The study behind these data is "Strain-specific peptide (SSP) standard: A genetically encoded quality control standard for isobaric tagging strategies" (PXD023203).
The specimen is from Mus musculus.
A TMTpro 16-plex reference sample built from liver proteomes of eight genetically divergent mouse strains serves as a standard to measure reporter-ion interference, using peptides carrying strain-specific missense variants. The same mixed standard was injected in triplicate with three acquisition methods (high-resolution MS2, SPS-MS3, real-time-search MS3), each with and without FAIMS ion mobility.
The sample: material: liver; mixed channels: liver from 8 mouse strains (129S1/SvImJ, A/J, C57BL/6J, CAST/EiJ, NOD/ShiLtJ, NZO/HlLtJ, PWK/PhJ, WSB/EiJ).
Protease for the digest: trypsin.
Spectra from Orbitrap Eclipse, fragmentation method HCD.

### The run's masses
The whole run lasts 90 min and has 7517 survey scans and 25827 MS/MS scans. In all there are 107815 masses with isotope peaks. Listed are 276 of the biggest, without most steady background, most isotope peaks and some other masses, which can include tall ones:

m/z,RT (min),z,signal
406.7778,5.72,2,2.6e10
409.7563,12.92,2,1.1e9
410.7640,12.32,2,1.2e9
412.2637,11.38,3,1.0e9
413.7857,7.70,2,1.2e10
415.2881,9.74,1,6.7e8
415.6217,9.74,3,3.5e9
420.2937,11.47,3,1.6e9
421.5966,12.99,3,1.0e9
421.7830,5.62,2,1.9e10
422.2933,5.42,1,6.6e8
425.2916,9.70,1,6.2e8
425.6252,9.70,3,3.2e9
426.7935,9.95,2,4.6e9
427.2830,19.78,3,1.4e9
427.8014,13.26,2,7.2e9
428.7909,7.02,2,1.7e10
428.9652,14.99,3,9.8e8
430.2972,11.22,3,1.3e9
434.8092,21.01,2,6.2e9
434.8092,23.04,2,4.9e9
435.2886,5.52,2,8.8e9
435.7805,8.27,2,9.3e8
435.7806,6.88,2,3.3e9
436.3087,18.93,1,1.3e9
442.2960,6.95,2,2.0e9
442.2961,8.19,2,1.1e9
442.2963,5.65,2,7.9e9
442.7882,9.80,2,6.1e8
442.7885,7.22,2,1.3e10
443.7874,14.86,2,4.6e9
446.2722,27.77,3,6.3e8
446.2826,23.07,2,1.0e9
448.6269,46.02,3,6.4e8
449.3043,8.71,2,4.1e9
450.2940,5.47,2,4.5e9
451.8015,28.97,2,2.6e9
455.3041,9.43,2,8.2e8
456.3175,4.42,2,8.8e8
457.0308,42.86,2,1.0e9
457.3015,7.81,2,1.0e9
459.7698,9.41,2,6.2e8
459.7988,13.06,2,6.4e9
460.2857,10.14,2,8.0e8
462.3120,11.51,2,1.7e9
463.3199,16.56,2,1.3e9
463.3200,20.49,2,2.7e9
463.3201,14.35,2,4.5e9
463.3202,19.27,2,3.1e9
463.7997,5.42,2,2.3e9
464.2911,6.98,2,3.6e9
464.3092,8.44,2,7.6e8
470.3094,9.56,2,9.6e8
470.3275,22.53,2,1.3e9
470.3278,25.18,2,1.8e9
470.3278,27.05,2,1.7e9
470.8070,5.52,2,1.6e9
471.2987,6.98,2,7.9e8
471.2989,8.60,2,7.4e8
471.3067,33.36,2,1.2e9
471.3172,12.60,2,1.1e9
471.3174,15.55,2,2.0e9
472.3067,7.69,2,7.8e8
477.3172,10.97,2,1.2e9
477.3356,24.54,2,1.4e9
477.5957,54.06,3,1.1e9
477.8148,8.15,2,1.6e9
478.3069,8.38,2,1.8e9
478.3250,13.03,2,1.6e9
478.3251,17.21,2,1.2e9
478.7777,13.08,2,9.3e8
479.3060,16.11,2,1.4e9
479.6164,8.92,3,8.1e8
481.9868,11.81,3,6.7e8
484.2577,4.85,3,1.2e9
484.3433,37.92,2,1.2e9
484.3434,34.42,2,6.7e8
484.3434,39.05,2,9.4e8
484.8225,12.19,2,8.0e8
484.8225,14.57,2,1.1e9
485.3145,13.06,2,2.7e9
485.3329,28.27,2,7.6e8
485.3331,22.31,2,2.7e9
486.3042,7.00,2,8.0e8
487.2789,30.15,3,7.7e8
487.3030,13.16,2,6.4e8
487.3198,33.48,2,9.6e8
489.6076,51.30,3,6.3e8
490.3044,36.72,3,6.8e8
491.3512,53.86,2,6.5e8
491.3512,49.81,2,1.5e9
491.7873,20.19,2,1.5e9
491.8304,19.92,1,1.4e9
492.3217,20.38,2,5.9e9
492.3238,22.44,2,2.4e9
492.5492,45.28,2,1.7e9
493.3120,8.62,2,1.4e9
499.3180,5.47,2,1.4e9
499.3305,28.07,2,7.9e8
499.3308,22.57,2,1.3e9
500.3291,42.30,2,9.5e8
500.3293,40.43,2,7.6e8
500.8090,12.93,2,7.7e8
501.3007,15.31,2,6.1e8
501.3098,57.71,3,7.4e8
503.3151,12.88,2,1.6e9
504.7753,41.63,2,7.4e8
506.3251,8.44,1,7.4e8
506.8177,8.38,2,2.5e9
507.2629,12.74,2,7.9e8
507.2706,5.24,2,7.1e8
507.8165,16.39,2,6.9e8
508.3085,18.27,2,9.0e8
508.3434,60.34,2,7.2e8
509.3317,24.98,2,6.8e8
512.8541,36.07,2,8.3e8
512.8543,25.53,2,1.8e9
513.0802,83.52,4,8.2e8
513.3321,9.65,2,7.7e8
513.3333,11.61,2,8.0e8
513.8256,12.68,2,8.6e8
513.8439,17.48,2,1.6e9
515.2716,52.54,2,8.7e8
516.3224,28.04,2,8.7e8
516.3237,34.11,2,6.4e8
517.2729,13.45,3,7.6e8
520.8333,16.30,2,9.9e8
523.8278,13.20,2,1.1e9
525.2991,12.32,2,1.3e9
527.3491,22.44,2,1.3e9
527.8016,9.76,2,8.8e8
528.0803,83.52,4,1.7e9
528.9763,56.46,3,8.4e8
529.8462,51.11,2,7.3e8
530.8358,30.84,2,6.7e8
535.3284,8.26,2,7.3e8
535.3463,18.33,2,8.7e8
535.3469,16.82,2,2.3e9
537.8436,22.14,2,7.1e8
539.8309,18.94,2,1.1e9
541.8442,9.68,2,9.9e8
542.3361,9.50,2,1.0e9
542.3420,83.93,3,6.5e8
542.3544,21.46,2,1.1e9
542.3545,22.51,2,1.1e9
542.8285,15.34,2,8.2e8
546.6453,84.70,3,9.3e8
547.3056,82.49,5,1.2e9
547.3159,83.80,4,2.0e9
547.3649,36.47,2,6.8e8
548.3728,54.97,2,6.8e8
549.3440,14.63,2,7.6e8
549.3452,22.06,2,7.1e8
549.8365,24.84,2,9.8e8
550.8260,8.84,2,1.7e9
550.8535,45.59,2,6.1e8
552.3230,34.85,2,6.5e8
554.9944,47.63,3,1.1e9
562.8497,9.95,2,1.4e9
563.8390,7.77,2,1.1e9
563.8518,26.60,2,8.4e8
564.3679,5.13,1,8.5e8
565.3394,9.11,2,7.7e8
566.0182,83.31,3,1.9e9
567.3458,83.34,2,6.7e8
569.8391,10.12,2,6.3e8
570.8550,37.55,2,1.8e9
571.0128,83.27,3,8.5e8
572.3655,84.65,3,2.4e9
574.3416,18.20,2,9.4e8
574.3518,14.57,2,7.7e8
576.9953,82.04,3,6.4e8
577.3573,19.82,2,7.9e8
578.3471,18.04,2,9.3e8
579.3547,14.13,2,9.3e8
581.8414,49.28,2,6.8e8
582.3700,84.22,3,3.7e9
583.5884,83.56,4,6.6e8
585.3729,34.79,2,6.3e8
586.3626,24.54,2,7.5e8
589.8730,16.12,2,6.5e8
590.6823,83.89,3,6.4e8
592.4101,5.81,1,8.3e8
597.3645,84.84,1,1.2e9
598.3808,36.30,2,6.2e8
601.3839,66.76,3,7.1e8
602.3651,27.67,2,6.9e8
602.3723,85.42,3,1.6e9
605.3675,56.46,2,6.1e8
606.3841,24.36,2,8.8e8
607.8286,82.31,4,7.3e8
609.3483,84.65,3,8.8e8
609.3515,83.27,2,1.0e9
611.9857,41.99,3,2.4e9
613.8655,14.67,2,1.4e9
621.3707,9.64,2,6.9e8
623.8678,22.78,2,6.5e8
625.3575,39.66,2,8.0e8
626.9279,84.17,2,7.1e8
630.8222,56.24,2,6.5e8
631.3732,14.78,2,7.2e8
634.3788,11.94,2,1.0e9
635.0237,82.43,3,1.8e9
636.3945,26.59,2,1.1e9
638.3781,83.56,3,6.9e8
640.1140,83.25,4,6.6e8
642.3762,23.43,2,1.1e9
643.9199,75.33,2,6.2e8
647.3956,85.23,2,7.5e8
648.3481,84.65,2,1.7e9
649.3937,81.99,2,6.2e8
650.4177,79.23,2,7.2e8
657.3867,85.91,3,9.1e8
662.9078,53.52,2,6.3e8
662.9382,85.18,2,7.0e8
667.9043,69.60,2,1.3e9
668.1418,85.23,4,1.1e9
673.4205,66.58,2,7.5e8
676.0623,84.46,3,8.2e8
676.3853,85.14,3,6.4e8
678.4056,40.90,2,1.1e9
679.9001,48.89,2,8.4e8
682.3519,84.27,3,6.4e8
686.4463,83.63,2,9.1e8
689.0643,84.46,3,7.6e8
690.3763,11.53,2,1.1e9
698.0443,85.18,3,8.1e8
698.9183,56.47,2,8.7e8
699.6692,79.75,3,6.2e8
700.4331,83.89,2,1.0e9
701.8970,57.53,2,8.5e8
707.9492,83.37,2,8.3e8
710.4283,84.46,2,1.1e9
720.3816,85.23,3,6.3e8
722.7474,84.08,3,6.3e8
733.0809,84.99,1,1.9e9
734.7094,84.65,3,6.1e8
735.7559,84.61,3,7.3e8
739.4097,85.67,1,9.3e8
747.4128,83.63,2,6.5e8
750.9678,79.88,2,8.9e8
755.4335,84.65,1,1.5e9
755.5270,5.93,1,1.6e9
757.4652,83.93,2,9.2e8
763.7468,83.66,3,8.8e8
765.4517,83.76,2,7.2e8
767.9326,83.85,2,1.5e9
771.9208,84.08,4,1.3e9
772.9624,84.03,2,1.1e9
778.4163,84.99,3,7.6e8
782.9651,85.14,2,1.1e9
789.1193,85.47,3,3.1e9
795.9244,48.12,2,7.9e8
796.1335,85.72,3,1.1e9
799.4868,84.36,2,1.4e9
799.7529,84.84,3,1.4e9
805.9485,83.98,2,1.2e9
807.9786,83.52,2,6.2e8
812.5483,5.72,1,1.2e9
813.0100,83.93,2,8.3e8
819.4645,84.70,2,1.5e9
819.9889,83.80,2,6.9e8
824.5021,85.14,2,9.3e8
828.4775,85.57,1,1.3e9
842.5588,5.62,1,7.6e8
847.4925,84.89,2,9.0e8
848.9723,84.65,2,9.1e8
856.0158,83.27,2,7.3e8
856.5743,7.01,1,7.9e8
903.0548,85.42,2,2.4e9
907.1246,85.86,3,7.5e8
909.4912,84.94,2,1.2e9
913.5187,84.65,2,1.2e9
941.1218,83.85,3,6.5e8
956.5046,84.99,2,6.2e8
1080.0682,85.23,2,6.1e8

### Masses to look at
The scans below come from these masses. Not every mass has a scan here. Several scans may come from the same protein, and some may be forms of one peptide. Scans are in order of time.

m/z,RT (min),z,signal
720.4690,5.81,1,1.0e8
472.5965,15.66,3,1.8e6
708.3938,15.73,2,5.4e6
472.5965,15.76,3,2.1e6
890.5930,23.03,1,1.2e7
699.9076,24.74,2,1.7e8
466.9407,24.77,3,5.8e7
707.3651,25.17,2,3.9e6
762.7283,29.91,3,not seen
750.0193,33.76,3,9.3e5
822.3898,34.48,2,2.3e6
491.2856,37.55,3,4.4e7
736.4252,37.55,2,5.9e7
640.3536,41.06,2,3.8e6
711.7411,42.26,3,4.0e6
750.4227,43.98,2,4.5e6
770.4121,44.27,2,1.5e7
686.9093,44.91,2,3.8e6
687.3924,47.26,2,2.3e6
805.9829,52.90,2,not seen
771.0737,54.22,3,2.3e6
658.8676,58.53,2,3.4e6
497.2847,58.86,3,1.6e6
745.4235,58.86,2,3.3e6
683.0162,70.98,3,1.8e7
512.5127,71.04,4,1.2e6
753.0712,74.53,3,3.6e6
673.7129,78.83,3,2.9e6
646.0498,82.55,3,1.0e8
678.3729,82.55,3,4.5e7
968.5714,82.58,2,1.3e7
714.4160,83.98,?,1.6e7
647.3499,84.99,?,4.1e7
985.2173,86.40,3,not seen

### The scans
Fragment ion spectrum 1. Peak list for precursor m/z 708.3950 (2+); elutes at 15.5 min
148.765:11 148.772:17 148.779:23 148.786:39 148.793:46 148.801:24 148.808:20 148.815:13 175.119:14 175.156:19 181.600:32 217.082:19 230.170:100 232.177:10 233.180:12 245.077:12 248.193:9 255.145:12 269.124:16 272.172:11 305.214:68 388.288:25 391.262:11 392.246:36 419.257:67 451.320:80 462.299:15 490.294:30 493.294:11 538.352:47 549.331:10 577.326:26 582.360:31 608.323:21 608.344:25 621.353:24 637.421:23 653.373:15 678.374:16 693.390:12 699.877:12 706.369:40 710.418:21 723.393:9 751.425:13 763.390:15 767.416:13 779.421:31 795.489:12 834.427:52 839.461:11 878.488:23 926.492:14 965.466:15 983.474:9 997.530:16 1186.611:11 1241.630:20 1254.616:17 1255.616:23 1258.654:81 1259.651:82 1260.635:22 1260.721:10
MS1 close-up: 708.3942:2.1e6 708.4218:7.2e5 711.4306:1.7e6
Ranked matches:
#1 [TMTpro]-NTDAQMK[TMTpro] (highly likely)
Peak annotations: y1 = 451.32; intact tag = 305.21; b1 = 419.26; b5 = 834.43; b4 = 706.37; y2 = 582.36; y3 = 710.42; a4 = 678.37; y6 = 997.53; b6 = 965.47; y3-NH3 = 693.39; parent-NH3++ = 699.88; a1 = 391.26

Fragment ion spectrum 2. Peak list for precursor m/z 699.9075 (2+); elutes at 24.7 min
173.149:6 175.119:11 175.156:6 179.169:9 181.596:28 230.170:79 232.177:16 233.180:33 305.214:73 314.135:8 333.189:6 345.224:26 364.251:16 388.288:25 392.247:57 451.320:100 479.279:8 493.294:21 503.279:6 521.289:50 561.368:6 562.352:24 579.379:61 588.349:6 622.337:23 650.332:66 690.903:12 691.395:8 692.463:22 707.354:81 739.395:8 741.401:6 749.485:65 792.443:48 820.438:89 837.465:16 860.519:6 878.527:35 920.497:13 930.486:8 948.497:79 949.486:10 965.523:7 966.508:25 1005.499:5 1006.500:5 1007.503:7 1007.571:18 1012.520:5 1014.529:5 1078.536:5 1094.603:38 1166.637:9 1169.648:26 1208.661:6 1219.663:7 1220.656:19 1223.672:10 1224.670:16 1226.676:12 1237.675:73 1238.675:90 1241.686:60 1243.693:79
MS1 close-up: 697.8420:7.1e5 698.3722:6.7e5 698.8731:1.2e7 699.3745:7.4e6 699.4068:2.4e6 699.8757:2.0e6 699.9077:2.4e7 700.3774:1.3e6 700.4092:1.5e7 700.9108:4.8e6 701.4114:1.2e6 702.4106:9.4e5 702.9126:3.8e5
Ranked matches:
#1 [TMTpro]-SEEGLQK[TMTpro] (almost certain)
Peak annotations: y1 = 451.32; b5 = 820.44; b4 = 707.35; b6 = 948.50; intact tag = 305.21; b3 = 650.33; y4 = 749.49; y2 = 579.38; b1 = 392.25; b2 = 521.29; a5 = 792.44; y5 = 878.53; y2-NH3 = 562.35; a3 = 622.34; y3 = 692.46; a2 = 493.29; y6 = 1007.57; a1 = 364.25; a6 = 920.50; parent-H2O++ = 690.90; b6-H2O = 930.49; parent-NH3++ = 691.40; y5-H2O = 860.52; b2-H2O = 503.28; y2-H2O = 561.37

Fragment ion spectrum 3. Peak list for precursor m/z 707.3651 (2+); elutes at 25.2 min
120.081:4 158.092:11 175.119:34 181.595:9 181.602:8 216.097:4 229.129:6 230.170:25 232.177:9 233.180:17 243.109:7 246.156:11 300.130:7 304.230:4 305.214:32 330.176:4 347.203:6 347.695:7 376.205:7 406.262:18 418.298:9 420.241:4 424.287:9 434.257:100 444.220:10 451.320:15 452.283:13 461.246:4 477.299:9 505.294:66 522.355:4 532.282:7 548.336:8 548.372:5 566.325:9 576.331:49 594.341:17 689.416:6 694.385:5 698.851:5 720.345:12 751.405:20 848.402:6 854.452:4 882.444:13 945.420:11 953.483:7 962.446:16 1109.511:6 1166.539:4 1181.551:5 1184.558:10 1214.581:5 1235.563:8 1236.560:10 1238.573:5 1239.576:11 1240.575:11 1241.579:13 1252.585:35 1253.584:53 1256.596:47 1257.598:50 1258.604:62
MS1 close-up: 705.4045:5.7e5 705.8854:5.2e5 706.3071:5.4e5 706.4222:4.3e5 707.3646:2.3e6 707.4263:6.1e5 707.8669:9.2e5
Ranked matches:
#1 [TMTpro]-FNQGMANTAR (almost certain)
Peak annotations: y1 = 175.12; intact tag = 305.21; b4 = 751.41; y9 = 962.45; b1 = 452.28; b5 = 882.44; y7 = 720.35; y2 = 246.16; y1-NH3 = 158.09; y9-NH3 = 945.42; y4-NH3 = 444.22; a1 = 424.29; b2 = 566.33; y5 = 532.28; b6 = 953.48; internal NQG = 300.13; y3 = 347.20; y2-NH3 = 229.13; y8 = 848.40; b3 = 694.39; parent-NH3++ = 698.85; y4 = 461.25; a5 = 854.45; y3-NH3 = 330.18; immonium F = 120.08

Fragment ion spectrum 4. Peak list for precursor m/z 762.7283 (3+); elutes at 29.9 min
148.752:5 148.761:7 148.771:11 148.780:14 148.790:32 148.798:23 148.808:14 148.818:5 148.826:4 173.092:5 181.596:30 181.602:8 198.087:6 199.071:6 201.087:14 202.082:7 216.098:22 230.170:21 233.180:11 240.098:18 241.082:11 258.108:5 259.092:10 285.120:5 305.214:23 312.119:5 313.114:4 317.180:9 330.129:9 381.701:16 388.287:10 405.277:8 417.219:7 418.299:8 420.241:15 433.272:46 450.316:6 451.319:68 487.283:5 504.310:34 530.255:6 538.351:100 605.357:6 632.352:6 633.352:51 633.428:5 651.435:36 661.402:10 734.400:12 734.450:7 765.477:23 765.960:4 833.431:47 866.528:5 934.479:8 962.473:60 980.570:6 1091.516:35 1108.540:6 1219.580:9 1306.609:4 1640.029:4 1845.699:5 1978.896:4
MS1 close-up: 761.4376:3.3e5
Ranked matches:
#1 [TMTpro]-QAEEAEEQSNTNLSK[TMTpro] (almost certain)
Peak annotations: y2 = 538.35; y1 = 451.32; b6 = 962.47; b3 = 633.35; b5 = 833.43; b1 = 433.27; y3 = 651.44; b7 = 1091.52; b2 = 504.31; y4 = 765.48; intact tag = 305.21; internal QS = 216.10; internal EQ-H2O = 240.10; internal AE = 201.09; internal EE-H2O = 241.08; internal EE = 259.09; internal AEE = 330.13; b8 = 1219.58; a6 = 934.48; a1 = 405.28; internal SN = 202.08; internal QS-H2O = 198.09; y6 = 980.57; a3 = 605.36; y5 = 866.53; internal EQ = 258.11; internal AE-CO = 173.09; internal AEE-H2O = 312.12; y3-H2O = 633.43; b2-NH3 = 487.28; b9 = 1306.61

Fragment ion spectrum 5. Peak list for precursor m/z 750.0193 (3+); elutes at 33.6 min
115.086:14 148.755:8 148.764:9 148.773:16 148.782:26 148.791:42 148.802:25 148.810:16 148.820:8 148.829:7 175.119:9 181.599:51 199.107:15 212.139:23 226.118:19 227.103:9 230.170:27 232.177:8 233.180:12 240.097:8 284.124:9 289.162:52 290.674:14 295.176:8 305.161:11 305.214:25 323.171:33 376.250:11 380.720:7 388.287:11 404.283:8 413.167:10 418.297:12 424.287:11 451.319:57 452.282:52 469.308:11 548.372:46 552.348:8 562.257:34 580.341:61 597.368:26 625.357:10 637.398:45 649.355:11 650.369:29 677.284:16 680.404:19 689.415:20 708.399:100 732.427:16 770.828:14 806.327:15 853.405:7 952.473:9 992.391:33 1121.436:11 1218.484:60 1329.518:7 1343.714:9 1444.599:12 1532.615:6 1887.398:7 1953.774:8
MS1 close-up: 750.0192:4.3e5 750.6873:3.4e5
Ranked matches:
#1 [TMTpro]-FQQPPQPEGEEDASDGGR (almost certain)
Peak annotations: b3 = 708.40; b2 = 580.34; y12 = 1218.48; b1 = 452.28; y3 = 289.16; y6 = 562.26; internal QPP = 323.17; y10 = 992.39; intact tag = 305.21; a3 = 680.40; y7 = 677.28; y8 = 806.33; y15++ = 770.83; y11 = 1121.44; a1 = 424.29; internal PEGE = 413.17; y1 = 175.12; internal PEG = 284.12; a2 = 552.35; y13-NH3 = 1329.52

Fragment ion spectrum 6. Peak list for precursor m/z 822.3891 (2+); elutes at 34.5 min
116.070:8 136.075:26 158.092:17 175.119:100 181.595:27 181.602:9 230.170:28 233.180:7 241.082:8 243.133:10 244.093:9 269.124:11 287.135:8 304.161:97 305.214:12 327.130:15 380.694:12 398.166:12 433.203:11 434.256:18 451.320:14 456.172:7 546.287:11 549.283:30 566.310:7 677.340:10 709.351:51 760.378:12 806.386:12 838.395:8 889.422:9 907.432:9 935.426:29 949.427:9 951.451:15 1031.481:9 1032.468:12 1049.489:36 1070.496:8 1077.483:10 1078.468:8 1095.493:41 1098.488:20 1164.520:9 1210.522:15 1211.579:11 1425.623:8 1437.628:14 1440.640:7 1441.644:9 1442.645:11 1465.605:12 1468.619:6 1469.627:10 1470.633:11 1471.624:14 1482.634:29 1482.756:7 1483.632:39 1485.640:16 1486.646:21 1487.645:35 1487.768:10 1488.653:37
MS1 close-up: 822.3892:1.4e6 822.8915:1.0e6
Ranked matches:
#1 [TMTpro]-EDQT[Formyl]EYLEER (highly likely)
Peak annotations: y1 = 175.12; y2 = 304.16; y5 = 709.35; y8 = 1095.49; b2 = 549.28; b5 = 935.43; immonium Y = 136.08; b6 = 1098.49; b1 = 434.26; y1-NH3 = 158.09; y9 = 1210.52; intact tag = 305.21; b4 = 806.39; y3 = 433.20; b7 = 1211.58; y4 = 546.29; internal LE = 243.13; y8-H2O = 1077.48; b3 = 677.34; a5 = 907.43; internal DQ = 244.09; y7-H2O = 949.43; y6 = 838.40; a6 = 1070.50; y2-NH3 = 287.14; y8-NH3 = 1078.47

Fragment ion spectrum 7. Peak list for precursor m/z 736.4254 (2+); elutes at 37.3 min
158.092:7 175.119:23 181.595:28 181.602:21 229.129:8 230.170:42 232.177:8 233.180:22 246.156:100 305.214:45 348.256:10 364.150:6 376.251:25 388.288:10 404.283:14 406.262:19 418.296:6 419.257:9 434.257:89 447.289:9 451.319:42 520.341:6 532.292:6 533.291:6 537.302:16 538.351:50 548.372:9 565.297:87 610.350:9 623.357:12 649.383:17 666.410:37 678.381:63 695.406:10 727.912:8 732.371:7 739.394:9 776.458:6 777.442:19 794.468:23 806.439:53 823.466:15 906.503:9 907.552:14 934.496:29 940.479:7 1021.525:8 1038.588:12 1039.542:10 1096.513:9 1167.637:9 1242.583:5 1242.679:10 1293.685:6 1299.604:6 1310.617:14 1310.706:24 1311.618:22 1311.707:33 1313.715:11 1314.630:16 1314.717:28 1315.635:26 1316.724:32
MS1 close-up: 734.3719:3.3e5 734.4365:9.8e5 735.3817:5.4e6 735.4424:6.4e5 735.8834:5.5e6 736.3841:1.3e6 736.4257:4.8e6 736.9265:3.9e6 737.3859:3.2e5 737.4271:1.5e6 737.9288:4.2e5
Ranked matches:
#1 [TMTpro]-EMLQQSK[TMTpro] (almost certain)
Peak annotations: b1 = 434.26; b2 = 565.30; b3 = 678.38; b4 = 806.44; y2 = 538.35; intact tag = 305.21; y1 = 451.32; y3 = 666.41; b5 = 934.50; y4 = 794.47; y4-NH3 = 777.44; a1 = 406.26; y3-NH3 = 649.38; a2 = 537.30; y5 = 907.55; y6 = 1038.59; a5 = 906.50; parent-NH3++ = 727.91; b6 = 1021.53; y4-H2O = 776.46; y2-H2O = 520.34

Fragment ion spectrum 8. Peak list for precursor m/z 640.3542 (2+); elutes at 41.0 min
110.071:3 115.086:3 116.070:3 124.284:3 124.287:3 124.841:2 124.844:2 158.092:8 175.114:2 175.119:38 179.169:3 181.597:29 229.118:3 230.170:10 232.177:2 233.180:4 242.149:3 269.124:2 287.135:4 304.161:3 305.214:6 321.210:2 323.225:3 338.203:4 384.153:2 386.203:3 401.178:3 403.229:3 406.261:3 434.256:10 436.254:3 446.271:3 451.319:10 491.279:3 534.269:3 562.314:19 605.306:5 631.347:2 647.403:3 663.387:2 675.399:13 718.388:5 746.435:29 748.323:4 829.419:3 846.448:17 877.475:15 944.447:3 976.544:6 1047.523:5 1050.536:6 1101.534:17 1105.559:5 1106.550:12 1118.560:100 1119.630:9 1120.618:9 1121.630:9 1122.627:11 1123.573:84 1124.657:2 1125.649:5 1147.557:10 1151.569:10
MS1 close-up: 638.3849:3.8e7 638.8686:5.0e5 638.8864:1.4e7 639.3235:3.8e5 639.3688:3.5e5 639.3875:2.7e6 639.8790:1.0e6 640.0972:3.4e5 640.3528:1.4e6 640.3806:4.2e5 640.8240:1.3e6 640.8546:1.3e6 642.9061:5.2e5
Ranked matches:
#1 [TMTpro]-EQLAMVER (almost certain)
Peak annotations: y1 = 175.12; b4 = 746.44; b2 = 562.31; y7 = 846.45; b5 = 877.48; b3 = 675.40; b1 = 434.26; y1-NH3 = 158.09; intact tag = 305.21; b6 = 976.54; y6 = 718.39; y5 = 605.31; y2-NH3 = 287.14; y2 = 304.16; y7-NH3 = 829.42; a1 = 406.26; y4 = 534.27; a3 = 647.40; y3-NH3 = 386.20; y3 = 403.23; parent-H2O++ = 631.35

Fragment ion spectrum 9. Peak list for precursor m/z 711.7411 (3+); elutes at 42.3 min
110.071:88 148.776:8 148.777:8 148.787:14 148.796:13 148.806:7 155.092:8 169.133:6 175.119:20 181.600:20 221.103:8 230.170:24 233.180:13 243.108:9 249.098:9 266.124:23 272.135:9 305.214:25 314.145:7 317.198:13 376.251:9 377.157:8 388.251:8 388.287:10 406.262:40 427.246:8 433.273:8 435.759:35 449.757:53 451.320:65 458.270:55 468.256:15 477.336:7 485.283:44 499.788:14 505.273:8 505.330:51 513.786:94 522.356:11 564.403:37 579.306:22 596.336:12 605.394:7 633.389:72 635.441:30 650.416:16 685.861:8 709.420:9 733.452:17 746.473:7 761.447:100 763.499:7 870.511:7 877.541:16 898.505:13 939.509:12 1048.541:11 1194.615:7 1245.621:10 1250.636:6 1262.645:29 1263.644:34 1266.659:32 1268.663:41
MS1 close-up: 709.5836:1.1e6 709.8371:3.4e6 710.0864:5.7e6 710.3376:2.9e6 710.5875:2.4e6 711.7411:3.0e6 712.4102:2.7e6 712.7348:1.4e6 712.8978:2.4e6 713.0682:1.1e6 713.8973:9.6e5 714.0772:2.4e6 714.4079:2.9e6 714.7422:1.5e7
Ranked matches:
#1 [TMTpro]-TVQQHQMVNQALK[TMTpro] (almost certain)
Peak annotations: b4 = 761.45; b6++ = 513.79; immonium H = 110.07; b3 = 633.39; y1 = 451.32; b5++ = 449.76; b2 = 505.33; b1 = 406.26; y2 = 564.40; y3 = 635.44; intact tag = 305.21; internal QH = 266.12; b7++ = 579.31; a4 = 733.45; y5 = 877.54; b5 = 898.51; internal NQ = 243.11; b6-NH3++ = 505.27; b9++ = 685.86; a5 = 870.51; y4 = 763.50; a2 = 477.34; a3 = 605.39; y4-NH3 = 746.47; internal NQA = 314.15

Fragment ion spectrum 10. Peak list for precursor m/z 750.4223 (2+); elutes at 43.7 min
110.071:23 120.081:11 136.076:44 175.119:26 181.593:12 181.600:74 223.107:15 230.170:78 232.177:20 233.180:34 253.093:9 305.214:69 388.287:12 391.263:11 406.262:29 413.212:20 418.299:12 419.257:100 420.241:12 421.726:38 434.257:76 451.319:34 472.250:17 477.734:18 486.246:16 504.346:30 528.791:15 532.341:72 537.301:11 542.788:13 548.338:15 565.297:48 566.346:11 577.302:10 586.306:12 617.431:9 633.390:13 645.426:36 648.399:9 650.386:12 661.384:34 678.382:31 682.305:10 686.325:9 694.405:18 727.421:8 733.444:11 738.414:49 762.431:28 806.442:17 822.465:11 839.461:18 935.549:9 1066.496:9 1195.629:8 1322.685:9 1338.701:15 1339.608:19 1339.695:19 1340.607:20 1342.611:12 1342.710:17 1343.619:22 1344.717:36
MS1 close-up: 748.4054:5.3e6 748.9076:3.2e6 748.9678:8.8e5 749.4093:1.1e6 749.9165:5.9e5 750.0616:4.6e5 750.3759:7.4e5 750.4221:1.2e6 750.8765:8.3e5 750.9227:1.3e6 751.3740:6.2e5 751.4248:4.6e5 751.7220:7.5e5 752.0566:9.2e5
Compared with scan 7, this peptide measures about 27.99 Da heavier. The peaks in common include scan 7's b1, b2, b3, b4 and y1. Shifted by that mass: scan 7's y2 to 566.35, y3 to 694.41, y4 to 822.47, y5 to 935.55.
Ranked matches:
#1 [TMTpro]-EMLQQS[Formyl]K[TMTpro] (highly likely)
Peak annotations: b1 = 434.26; intact tag = 305.21; b2 = 565.30; y1 = 451.32; b3 = 678.38; a1 = 406.26; y3 = 694.41; b4 = 806.44; y2-H2O = 548.34; a3 = 650.39; a2 = 537.30; y4 = 822.47; y2 = 566.35; y5 = 935.55

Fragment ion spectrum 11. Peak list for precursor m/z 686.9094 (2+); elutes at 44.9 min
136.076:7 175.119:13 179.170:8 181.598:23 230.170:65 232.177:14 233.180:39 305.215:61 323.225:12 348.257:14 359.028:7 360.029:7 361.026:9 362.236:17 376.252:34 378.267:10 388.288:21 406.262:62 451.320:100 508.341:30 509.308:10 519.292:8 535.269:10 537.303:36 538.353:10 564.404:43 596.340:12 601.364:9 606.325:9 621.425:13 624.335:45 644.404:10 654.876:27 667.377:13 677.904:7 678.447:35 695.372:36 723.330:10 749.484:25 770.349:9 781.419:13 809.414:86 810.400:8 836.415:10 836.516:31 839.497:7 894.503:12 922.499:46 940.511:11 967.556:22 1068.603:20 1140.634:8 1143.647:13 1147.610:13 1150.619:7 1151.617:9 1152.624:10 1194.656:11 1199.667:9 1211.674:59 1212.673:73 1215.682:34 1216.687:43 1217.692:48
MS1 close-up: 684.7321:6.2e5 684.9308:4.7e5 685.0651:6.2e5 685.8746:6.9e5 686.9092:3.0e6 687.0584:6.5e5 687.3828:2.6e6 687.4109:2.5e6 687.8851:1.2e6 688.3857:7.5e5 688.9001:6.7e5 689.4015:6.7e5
Ranked matches:
#1 [TMTpro]-TMSANLK[TMTpro] (almost certain)
Peak annotations: y1 = 451.32; b5 = 809.41; b1 = 406.26; intact tag = 305.22; b6 = 922.50; b3 = 624.34; y2 = 564.40; b4 = 695.37; b2 = 537.30; y3 = 678.45; y5 = 836.52; y4 = 749.48; y6 = 967.56; a4 = 667.38; a5 = 781.42; a6 = 894.50; a3 = 596.34; a1 = 378.27; a2 = 509.31; b3-H2O = 606.33; b2-H2O = 519.29; parent-H2O++ = 677.90

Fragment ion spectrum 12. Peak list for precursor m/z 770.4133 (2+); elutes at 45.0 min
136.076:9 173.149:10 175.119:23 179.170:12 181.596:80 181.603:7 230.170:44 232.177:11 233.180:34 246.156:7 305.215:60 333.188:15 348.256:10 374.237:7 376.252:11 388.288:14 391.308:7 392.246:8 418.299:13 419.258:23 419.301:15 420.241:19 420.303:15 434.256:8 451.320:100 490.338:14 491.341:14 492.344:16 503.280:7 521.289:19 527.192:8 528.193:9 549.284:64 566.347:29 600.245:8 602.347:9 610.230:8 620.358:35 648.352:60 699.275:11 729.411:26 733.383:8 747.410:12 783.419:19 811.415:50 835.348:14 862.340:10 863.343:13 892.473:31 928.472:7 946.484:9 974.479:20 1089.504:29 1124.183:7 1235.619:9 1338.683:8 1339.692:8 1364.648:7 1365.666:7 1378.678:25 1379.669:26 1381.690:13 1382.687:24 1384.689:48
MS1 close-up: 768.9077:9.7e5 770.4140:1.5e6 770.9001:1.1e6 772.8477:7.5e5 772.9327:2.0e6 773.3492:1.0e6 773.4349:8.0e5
Ranked matches:
#1 [TMTpro]-S[Formyl]EVYYDK[TMTpro] (about even)
Peak annotations: y1 = 451.32; b2 = 549.28; intact tag = 305.22; b3 = 648.35; b4 = 811.42; a3 = 620.36; y4 = 892.47; b6 = 1089.50; y2 = 566.35; y3 = 729.41; b5 = 974.48; a2 = 521.29; a4 = 783.42; b1 = 420.24; immonium Y = 136.08; a5 = 946.48; a1 = 392.25

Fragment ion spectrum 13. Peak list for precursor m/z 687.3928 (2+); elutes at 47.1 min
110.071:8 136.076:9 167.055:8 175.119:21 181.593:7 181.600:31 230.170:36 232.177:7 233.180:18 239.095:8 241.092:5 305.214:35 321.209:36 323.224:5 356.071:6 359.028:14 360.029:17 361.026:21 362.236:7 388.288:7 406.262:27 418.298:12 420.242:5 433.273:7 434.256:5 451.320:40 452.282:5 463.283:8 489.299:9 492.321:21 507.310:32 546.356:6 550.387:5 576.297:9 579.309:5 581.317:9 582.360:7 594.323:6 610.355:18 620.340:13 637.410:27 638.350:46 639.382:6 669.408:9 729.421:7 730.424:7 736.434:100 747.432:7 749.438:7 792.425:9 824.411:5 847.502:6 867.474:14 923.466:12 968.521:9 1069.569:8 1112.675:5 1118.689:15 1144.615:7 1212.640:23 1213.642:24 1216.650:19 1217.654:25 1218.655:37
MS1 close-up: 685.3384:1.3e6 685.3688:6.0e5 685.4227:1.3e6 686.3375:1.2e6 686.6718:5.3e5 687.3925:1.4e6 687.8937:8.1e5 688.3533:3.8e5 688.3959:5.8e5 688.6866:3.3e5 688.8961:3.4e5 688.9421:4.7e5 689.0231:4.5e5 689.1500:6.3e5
Ranked matches:
#1 [TMTpro]-TTMPGMK[TMTpro] (almost certain)
Peak annotations: y4 = 736.43; b3 = 638.35; y1 = 451.32; intact tag = 305.21; b2 = 507.31; b1 = 406.26; a3 = 610.36; y5 = 867.47; b3-H2O = 620.34; b6 = 923.47; y6 = 968.52; b5 = 792.43; b2-H2O = 489.30; y2 = 582.36; y3 = 639.38

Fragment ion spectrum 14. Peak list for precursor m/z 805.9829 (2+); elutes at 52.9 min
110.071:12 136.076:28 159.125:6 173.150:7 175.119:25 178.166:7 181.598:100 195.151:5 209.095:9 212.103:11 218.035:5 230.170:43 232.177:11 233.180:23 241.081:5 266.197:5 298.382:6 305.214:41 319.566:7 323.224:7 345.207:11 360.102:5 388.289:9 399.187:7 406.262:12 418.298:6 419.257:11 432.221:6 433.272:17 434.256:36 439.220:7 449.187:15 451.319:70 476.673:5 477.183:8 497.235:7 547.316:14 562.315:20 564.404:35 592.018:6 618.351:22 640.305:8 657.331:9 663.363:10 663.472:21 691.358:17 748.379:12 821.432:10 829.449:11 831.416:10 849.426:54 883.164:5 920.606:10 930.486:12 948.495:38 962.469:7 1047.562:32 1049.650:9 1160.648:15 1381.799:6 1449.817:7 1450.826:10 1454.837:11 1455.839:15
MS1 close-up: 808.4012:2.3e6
Ranked matches:
#1 [TMTpro]-EQEGTVVLK[TMTpro] (almost certain)
Peak annotations: y1 = 451.32; b5 = 849.43; intact tag = 305.21; b6 = 948.50; b1 = 434.26; y2 = 564.40; b7 = 1047.56; y3 = 663.47; b2 = 562.32; b3 = 691.36; b8 = 1160.65; a1 = 406.26; b6-H2O = 930.49; b4 = 748.38; a5 = 821.43; a3 = 663.36; b5-H2O = 831.42; y6 = 920.61; y7 = 1049.65

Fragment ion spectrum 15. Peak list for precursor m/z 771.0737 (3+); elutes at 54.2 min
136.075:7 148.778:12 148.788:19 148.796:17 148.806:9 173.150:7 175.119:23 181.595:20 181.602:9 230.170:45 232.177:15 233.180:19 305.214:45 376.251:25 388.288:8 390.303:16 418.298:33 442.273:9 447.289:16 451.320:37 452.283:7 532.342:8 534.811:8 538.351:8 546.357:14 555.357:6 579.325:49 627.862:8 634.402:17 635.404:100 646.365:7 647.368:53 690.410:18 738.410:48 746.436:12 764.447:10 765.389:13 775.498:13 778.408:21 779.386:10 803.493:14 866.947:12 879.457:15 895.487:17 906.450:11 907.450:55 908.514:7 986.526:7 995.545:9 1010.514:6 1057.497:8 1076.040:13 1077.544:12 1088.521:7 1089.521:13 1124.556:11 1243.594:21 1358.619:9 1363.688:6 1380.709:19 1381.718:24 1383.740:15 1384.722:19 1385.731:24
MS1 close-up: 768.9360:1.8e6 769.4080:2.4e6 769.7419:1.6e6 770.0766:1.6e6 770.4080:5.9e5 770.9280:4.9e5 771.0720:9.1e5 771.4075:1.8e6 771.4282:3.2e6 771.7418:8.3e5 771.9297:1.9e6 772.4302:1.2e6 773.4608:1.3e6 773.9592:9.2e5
Ranked matches:
#1 [TMTpro]-SK[TMTpro]EDSVYEADLQYR (highly likely)
Peak annotations: y4 = 579.33; intact tag = 305.21; y1 = 175.12; y10 = 1243.59; y6 = 765.39; b10++ = 866.95; y11 = 1358.62; b6++ = 627.86; b4++ = 534.81; y8 = 1057.50; immonium Y = 136.08

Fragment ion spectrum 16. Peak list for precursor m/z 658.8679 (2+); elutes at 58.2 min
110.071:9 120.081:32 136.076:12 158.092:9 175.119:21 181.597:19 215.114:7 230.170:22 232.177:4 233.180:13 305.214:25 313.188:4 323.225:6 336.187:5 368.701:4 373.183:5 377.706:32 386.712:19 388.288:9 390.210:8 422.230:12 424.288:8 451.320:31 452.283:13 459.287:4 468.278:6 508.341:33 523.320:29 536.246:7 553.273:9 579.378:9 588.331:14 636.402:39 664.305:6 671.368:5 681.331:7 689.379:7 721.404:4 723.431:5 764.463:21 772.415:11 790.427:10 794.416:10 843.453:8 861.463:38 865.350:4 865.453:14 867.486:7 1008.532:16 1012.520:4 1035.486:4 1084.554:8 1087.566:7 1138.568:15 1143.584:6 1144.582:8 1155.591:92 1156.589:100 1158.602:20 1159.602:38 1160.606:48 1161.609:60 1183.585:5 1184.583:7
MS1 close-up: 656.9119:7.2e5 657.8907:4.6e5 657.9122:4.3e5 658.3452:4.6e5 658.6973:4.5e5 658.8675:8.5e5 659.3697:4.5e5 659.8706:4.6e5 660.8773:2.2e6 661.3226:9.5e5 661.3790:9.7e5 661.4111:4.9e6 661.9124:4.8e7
Ranked matches:
#1 [TMTpro]-FAIQYGTGR (almost certain)
Peak annotations: b3 = 636.40; immonium F = 120.08; b2 = 523.32; intact tag = 305.21; y1 = 175.12; b4 = 764.46; y8 = 865.45; b1 = 452.28; immonium Y = 136.08; y7 = 794.42; y5 = 553.27; y1-NH3 = 158.09; y4 = 390.21; a1 = 424.29; y6 = 681.33; y2-NH3 = 215.11; y5-NH3 = 536.25; y6-NH3 = 664.31; y4-NH3 = 373.18; internal AIQ = 313.19

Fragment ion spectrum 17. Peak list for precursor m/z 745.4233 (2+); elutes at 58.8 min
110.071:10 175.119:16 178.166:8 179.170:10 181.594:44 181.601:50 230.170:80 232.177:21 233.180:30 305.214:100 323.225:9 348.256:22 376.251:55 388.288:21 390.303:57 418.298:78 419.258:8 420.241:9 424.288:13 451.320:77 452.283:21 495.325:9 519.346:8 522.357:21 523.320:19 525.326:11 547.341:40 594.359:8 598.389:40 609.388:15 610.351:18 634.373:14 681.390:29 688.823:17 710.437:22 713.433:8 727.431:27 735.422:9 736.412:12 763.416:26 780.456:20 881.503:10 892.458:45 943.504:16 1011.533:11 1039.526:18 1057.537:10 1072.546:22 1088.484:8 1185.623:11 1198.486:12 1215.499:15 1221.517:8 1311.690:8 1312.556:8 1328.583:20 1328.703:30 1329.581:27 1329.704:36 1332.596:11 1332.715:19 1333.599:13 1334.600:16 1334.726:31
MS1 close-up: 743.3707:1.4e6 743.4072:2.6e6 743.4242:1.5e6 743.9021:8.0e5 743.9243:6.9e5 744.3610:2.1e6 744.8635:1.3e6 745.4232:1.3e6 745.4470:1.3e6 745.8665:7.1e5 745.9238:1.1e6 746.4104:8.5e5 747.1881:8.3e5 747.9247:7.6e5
Ranked matches:
#1 [TMTpro]-IESEEFK[TMTpro] (almost certain)
Peak annotations: intact tag = 305.21; b1 = 418.30; y1 = 451.32; a1 = 390.30; b5 = 892.46; y2 = 598.39; b2 = 547.34; y3 = 727.43; b4 = 763.42; y6 = 1072.55; b6 = 1039.53; y5 = 943.50; b3 = 634.37; parent-H2O++ = 736.41; a6 = 1011.53; a4 = 735.42; a2 = 519.35

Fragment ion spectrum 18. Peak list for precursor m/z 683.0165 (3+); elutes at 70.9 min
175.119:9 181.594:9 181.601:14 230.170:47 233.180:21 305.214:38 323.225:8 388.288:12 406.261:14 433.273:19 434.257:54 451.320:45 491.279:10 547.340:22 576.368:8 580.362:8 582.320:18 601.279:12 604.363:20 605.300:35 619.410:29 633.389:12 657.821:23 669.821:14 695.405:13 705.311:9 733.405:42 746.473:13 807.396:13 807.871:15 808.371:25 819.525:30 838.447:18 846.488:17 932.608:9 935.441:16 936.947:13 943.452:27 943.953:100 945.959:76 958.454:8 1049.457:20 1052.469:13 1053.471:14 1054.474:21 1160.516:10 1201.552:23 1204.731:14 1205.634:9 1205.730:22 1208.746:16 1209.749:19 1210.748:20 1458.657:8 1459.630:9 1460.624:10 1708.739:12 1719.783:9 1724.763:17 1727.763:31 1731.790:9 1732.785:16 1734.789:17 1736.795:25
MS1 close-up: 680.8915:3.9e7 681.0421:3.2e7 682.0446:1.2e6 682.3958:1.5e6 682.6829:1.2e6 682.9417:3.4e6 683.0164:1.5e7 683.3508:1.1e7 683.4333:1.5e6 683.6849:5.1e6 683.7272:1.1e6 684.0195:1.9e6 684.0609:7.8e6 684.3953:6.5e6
Ranked matches:
#1 [TMTpro]-EGLELPEDEEEK[TMTpro] and a sodium ion in place of a proton (+21.982 Da), position not fixed by the fragments (highly likely)
Peak annotations: b1 = 434.26; y1 = 451.32; b4 = 733.41; intact tag = 305.21; y8++ = 657.82; y7 = 1201.55; b3 = 604.36; b5 = 846.49; a1 = 406.26; y11++ = 807.40; y7++ = 601.28; b2 = 491.28; a3 = 576.37; y2 = 580.36

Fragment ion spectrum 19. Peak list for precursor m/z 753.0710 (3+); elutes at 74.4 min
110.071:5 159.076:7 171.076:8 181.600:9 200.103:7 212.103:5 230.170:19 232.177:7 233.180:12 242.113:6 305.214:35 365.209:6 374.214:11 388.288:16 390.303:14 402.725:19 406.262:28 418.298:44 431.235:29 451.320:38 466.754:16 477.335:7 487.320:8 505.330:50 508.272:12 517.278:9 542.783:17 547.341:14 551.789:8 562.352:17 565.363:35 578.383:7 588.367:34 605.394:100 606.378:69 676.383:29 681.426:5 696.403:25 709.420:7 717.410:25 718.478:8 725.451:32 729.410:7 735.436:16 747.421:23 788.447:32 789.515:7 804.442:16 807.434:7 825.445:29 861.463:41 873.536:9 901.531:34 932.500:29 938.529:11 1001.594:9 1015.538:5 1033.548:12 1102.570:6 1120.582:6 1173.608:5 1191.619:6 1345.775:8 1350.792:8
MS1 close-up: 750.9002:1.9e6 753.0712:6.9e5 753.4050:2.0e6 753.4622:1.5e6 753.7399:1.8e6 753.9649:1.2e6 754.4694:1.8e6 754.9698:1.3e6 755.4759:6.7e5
Ranked matches:
#1 [TMTpro]-LEEAGGATSAQIEMNK[TMTpro] (almost certain)
Peak annotations: b1 = 418.30; b6 = 861.46; y1 = 451.32; intact tag = 305.21; y2 = 565.36; y4 = 825.45; b3 = 676.38; b7 = 932.50; y3 = 696.40; b4 = 747.42; b5 = 804.44; a1 = 390.30; b2 = 547.34; b8 = 1033.55; y5 = 938.53; b4-H2O = 729.41; y4-H2O = 807.43; b9-H2O = 1102.57; b10 = 1191.62; b9 = 1120.58; b10-H2O = 1173.61; b8-H2O = 1015.54
Another precursor seems to contribute: [TMTpro]-LSPDAIPGK[TMTpro], charge 2, m/z 753.46; its peaks: b2 = 505.33; y3 = 605.39; b4 = 717.41; y4 = 718.48; b5 = 788.45; y5 = 789.52; b6 = 901.53; y7 = 1001.59

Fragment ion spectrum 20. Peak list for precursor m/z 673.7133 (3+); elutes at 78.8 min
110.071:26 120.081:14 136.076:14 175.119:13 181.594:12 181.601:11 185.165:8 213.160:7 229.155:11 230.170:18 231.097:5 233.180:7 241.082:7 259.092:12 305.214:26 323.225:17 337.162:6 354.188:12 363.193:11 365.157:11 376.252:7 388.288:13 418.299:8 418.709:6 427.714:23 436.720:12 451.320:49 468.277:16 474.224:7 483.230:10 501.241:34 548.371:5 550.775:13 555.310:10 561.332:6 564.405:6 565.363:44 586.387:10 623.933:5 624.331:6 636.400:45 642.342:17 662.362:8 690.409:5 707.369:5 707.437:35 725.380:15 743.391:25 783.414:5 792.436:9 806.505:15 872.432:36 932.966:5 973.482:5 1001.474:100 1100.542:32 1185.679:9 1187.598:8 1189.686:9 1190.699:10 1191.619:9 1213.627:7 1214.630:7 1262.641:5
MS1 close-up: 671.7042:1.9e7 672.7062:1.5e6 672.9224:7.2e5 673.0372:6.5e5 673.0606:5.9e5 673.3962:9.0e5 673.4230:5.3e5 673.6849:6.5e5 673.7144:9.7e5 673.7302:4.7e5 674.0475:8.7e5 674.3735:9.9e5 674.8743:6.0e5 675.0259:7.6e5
Ranked matches:
#1 [TMTpro]-YSSTEEVLVAANK[TMTpro] (almost certain)
Peak annotations: b6 = 1001.47; y1 = 451.32; y3 = 636.40; y2 = 565.36; b5 = 872.43; y4 = 707.44; b7 = 1100.54; intact tag = 305.21; b4 = 743.39; b3 = 642.34; b1 = 468.28; b4-H2O = 725.38; y5 = 806.51; immonium Y = 136.08; internal EE = 259.09; b2 = 555.31; internal VL-CO = 185.17; b8 13C = 1214.63; internal VL = 213.16; b8 = 1213.63; internal EE-H2O = 241.08; b3-H2O = 624.33; internal TE = 231.10; a6 = 973.48; y4-NH3 = 690.41

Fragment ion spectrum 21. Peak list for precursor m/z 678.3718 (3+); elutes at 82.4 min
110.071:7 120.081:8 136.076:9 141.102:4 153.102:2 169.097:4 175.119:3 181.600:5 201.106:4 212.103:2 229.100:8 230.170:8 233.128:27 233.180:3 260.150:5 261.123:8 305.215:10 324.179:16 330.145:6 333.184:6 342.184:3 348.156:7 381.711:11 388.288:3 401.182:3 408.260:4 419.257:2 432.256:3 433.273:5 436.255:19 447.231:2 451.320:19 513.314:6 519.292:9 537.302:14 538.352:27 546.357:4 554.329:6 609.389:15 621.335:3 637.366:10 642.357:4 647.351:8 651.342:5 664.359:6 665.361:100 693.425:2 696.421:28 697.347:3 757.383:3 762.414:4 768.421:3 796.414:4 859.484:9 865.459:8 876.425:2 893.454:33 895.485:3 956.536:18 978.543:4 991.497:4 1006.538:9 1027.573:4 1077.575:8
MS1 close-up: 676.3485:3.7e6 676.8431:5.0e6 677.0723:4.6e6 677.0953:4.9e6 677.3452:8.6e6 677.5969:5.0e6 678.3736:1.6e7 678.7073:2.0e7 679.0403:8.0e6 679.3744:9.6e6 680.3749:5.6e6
Ranked matches:
#1 [TMTpro]-MTQPMIAPYSASK[TMTpro] (almost certain)
Peak annotations: b3 = 665.36; b5 = 893.45; y4 = 696.42; internal PY-CO = 233.13; y2 = 538.35; b1 = 436.26; y1 = 451.32; y6 = 956.54; y3 = 609.39; b2 = 537.30; intact tag = 305.22; a3 = 637.37; y5 = 859.48; immonium Y = 136.08; b6 = 1006.54; b2-H2O = 519.29; internal PY = 261.12; a5 = 865.46; b3-H2O = 647.35; b7 = 1077.58; internal PM = 229.10; internal PYS = 348.16; internal PYS-H2O = 330.15; internal PM-CO = 201.11; a1 = 408.26; b4 = 762.41; a6 = 978.54; y7 = 1027.57; internal AP-CO = 141.10; internal AP = 169.10; internal PMI = 342.18; b5-NH3 = 876.43

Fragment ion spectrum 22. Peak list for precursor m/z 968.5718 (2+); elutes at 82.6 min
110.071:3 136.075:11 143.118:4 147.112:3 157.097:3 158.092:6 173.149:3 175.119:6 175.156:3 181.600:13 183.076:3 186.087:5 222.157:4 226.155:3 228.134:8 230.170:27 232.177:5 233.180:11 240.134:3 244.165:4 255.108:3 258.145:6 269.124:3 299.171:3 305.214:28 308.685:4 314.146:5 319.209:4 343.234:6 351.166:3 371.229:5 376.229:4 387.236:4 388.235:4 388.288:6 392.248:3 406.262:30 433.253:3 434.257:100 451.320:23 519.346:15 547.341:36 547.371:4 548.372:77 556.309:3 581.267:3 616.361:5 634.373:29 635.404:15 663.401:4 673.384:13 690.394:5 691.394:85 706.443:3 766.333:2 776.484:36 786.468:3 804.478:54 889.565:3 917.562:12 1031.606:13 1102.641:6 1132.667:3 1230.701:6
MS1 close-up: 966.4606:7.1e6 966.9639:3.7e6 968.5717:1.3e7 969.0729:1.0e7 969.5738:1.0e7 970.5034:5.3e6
Ranked matches:
#1 [TMTpro]-EISGIINAQASPK[TMTpro] (almost certain)
Peak annotations: b1 = 434.26; b4 = 691.39; y2 = 548.37; b5 = 804.48; b2 = 547.34; a5 = 776.48; a1 = 406.26; b3 = 634.37; intact tag = 305.21; y1 = 451.32; a2 = 519.35; y3 = 635.40; b7 = 1031.61; b4-H2O = 673.38; b6 = 917.56; internal IN = 228.13; internal ISG = 258.15; b8 = 1102.64; internal NA-CO = 158.09; b9 = 1230.70; internal NAQ = 314.15; internal NA = 186.09; b3-H2O = 616.36; internal ISGI = 371.23; a4 = 663.40; y4 = 706.44; internal ISG-H2O = 240.13; internal INA = 299.17; a6 = 889.57; b5-H2O = 786.47; y8 = 1132.67

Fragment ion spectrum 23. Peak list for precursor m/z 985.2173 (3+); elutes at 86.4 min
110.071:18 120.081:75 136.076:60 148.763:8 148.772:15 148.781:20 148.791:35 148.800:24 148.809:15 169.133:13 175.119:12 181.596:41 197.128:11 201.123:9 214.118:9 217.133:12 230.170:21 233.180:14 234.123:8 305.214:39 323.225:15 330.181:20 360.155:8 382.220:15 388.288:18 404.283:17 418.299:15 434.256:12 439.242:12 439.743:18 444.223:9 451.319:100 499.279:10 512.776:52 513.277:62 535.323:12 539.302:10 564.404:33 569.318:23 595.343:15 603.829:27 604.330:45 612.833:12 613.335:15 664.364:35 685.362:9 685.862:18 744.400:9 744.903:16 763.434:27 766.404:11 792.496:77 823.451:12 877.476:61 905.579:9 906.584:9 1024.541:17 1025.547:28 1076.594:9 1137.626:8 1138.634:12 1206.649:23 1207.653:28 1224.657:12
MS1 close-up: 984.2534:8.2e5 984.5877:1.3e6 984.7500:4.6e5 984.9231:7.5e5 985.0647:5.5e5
Ranked matches:
#1 [TMTpro]-VMEVNFLSYVVMSTAALPMLK[TMTpro] picked at isotope +2 (almost certain)
Peak annotations: y1 = 451.32; y4 = 792.50; immonium F = 120.08; b5 = 877.48; immonium Y = 136.08; intact tag = 305.21; b3 = 664.36; y2 = 564.40; b8-H2O 13C = 1207.65; b6 13C = 1025.55; b4 = 763.43; b8-H2O = 1206.65; internal VVM = 330.18; b6 = 1024.54; b1 = 404.28; b2 = 535.32; b8 = 1224.66; b7 13C = 1138.63; y5 13C = 906.58; internal LS = 201.12; y5 = 905.58; internal VN = 214.12; b7 = 1137.63

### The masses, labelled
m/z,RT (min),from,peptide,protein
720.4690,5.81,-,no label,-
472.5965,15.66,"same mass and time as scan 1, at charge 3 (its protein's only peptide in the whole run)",[TMTpro]-NTDAQMK[TMTpro],Synm (rests on one peptide)
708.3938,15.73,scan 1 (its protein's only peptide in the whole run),[TMTpro]-NTDAQMK[TMTpro],Synm (rests on one peptide)
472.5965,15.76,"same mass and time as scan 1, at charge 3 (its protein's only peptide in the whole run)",[TMTpro]-NTDAQMK[TMTpro],Synm (rests on one peptide)
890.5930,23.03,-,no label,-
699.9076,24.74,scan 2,[TMTpro]-SEEGLQK[TMTpro],Hsd11b1
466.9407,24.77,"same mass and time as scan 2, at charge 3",[TMTpro]-SEEGLQK[TMTpro],Hsd11b1
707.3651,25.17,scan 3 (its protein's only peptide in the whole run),[TMTpro]-FNQGMANTAR,Creld2 (rests on one peptide)
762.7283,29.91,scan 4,[TMTpro]-QAEEAEEQSNTNLSK[TMTpro],Myh2
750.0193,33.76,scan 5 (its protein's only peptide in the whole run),[TMTpro]-FQQPPQPEGEEDASDGGR,Nsun2 (rests on one peptide)
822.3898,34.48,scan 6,[TMTpro]-EDQT[Formyl]EYLEER,Hsp90ab1 (or a close relative)
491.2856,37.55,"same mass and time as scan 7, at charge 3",[TMTpro]-EMLQQSK[TMTpro],Hsp90ab1 (or a close relative)
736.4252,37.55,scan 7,[TMTpro]-EMLQQSK[TMTpro],Hsp90ab1 (or a close relative)
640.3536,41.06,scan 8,[TMTpro]-EQLAMVER,Myh2 (or a close relative)
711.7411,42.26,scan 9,[TMTpro]-TVQQHQMVNQALK[TMTpro],Bola3
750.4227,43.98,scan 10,[TMTpro]-EMLQQS[Formyl]K[TMTpro],Hsp90ab1 (or a close relative)
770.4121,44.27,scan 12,[TMTpro]-S[Formyl]EVYYDK[TMTpro] (uncertain),"Hsd11b1, if the peptide is right"
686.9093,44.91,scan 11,[TMTpro]-TMSANLK[TMTpro],Slc35a3
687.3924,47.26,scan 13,[TMTpro]-TTMPGMK[TMTpro],Npepl1
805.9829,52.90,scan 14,[TMTpro]-EQEGTVVLK[TMTpro],Itsn1
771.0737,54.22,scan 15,[TMTpro]-SK[TMTpro]EDSVYEADLQYR,Itga1
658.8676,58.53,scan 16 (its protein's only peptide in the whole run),[TMTpro]-FAIQYGTGR,Napsa (rests on one peptide)
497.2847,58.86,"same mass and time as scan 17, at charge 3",[TMTpro]-IESEEFK[TMTpro],Bola3
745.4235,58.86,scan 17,[TMTpro]-IESEEFK[TMTpro],Bola3
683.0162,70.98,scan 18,"[TMTpro]-EGLELPEDEEEK[TMTpro], carrying a sodium ion in place of a proton (+21.982 Da) at an undetermined site",Hsp90ab1 (or a close relative)
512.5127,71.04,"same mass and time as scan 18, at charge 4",[TMTpro]-EGLELPEDEEEK[TMTpro] with a sodium ion in place of a proton (+21.982 Da) (unlocalised),Hsp90ab1 (or a close relative)
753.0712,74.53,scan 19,[TMTpro]-LEEAGGATSAQIEMNK[TMTpro],Myh2 (or a close relative)
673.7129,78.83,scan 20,[TMTpro]-YSSTEEVLVAANK[TMTpro],Itga1
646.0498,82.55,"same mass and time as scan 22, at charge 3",[TMTpro]-EISGIINAQASPK[TMTpro],Hsd11b1
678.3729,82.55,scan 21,[TMTpro]-MTQPMIAPYSASK[TMTpro],Hsd11b1
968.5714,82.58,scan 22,[TMTpro]-EISGIINAQASPK[TMTpro],Hsd11b1
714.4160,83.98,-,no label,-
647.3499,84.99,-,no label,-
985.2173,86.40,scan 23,[TMTpro]-VMEVNFLSYVVMSTAALPMLK[TMTpro] picked at isotope +2,Hsd11b1

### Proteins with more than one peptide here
- Scans 2, 21, 22 and 23: 4 peptides of 11-beta-hydroxysteroid dehydrogenase 1 (Hsd11b1, P50172). These scans cover residues 67-73, 139-159, 175-187 and 226-238 of its 292 residues. Scan 12 may belong here too.
- Scans 4, 8 and 19: 3 peptides of Myosin-2 (Myh2, G3UW82). These scans cover residues 1157-1172, 1676-1683 and 1888-1902 of its 1942 residues. 2 of the peptides could also come from a close relative.
- Scans 6, 7, 10 and 18: 3 peptides of Heat shock protein HSP 90-beta (Hsp90ab1, P11499). These scans cover residues 187-196, 393-399 and 539-550 of its 724 residues. Each could also come from a close relative.
- Scans 9 and 17: 2 peptides of BolA-like protein 3 (Bola3, Q8CEI1). These scans cover residues 70-76 and 80-92 of its 110 residues.
- Scans 15 and 20: 2 peptides of Integrin alpha-1 (Itga1, Q3V3R4). These scans cover residues 227-239 and 709-722 of its 1179 residues.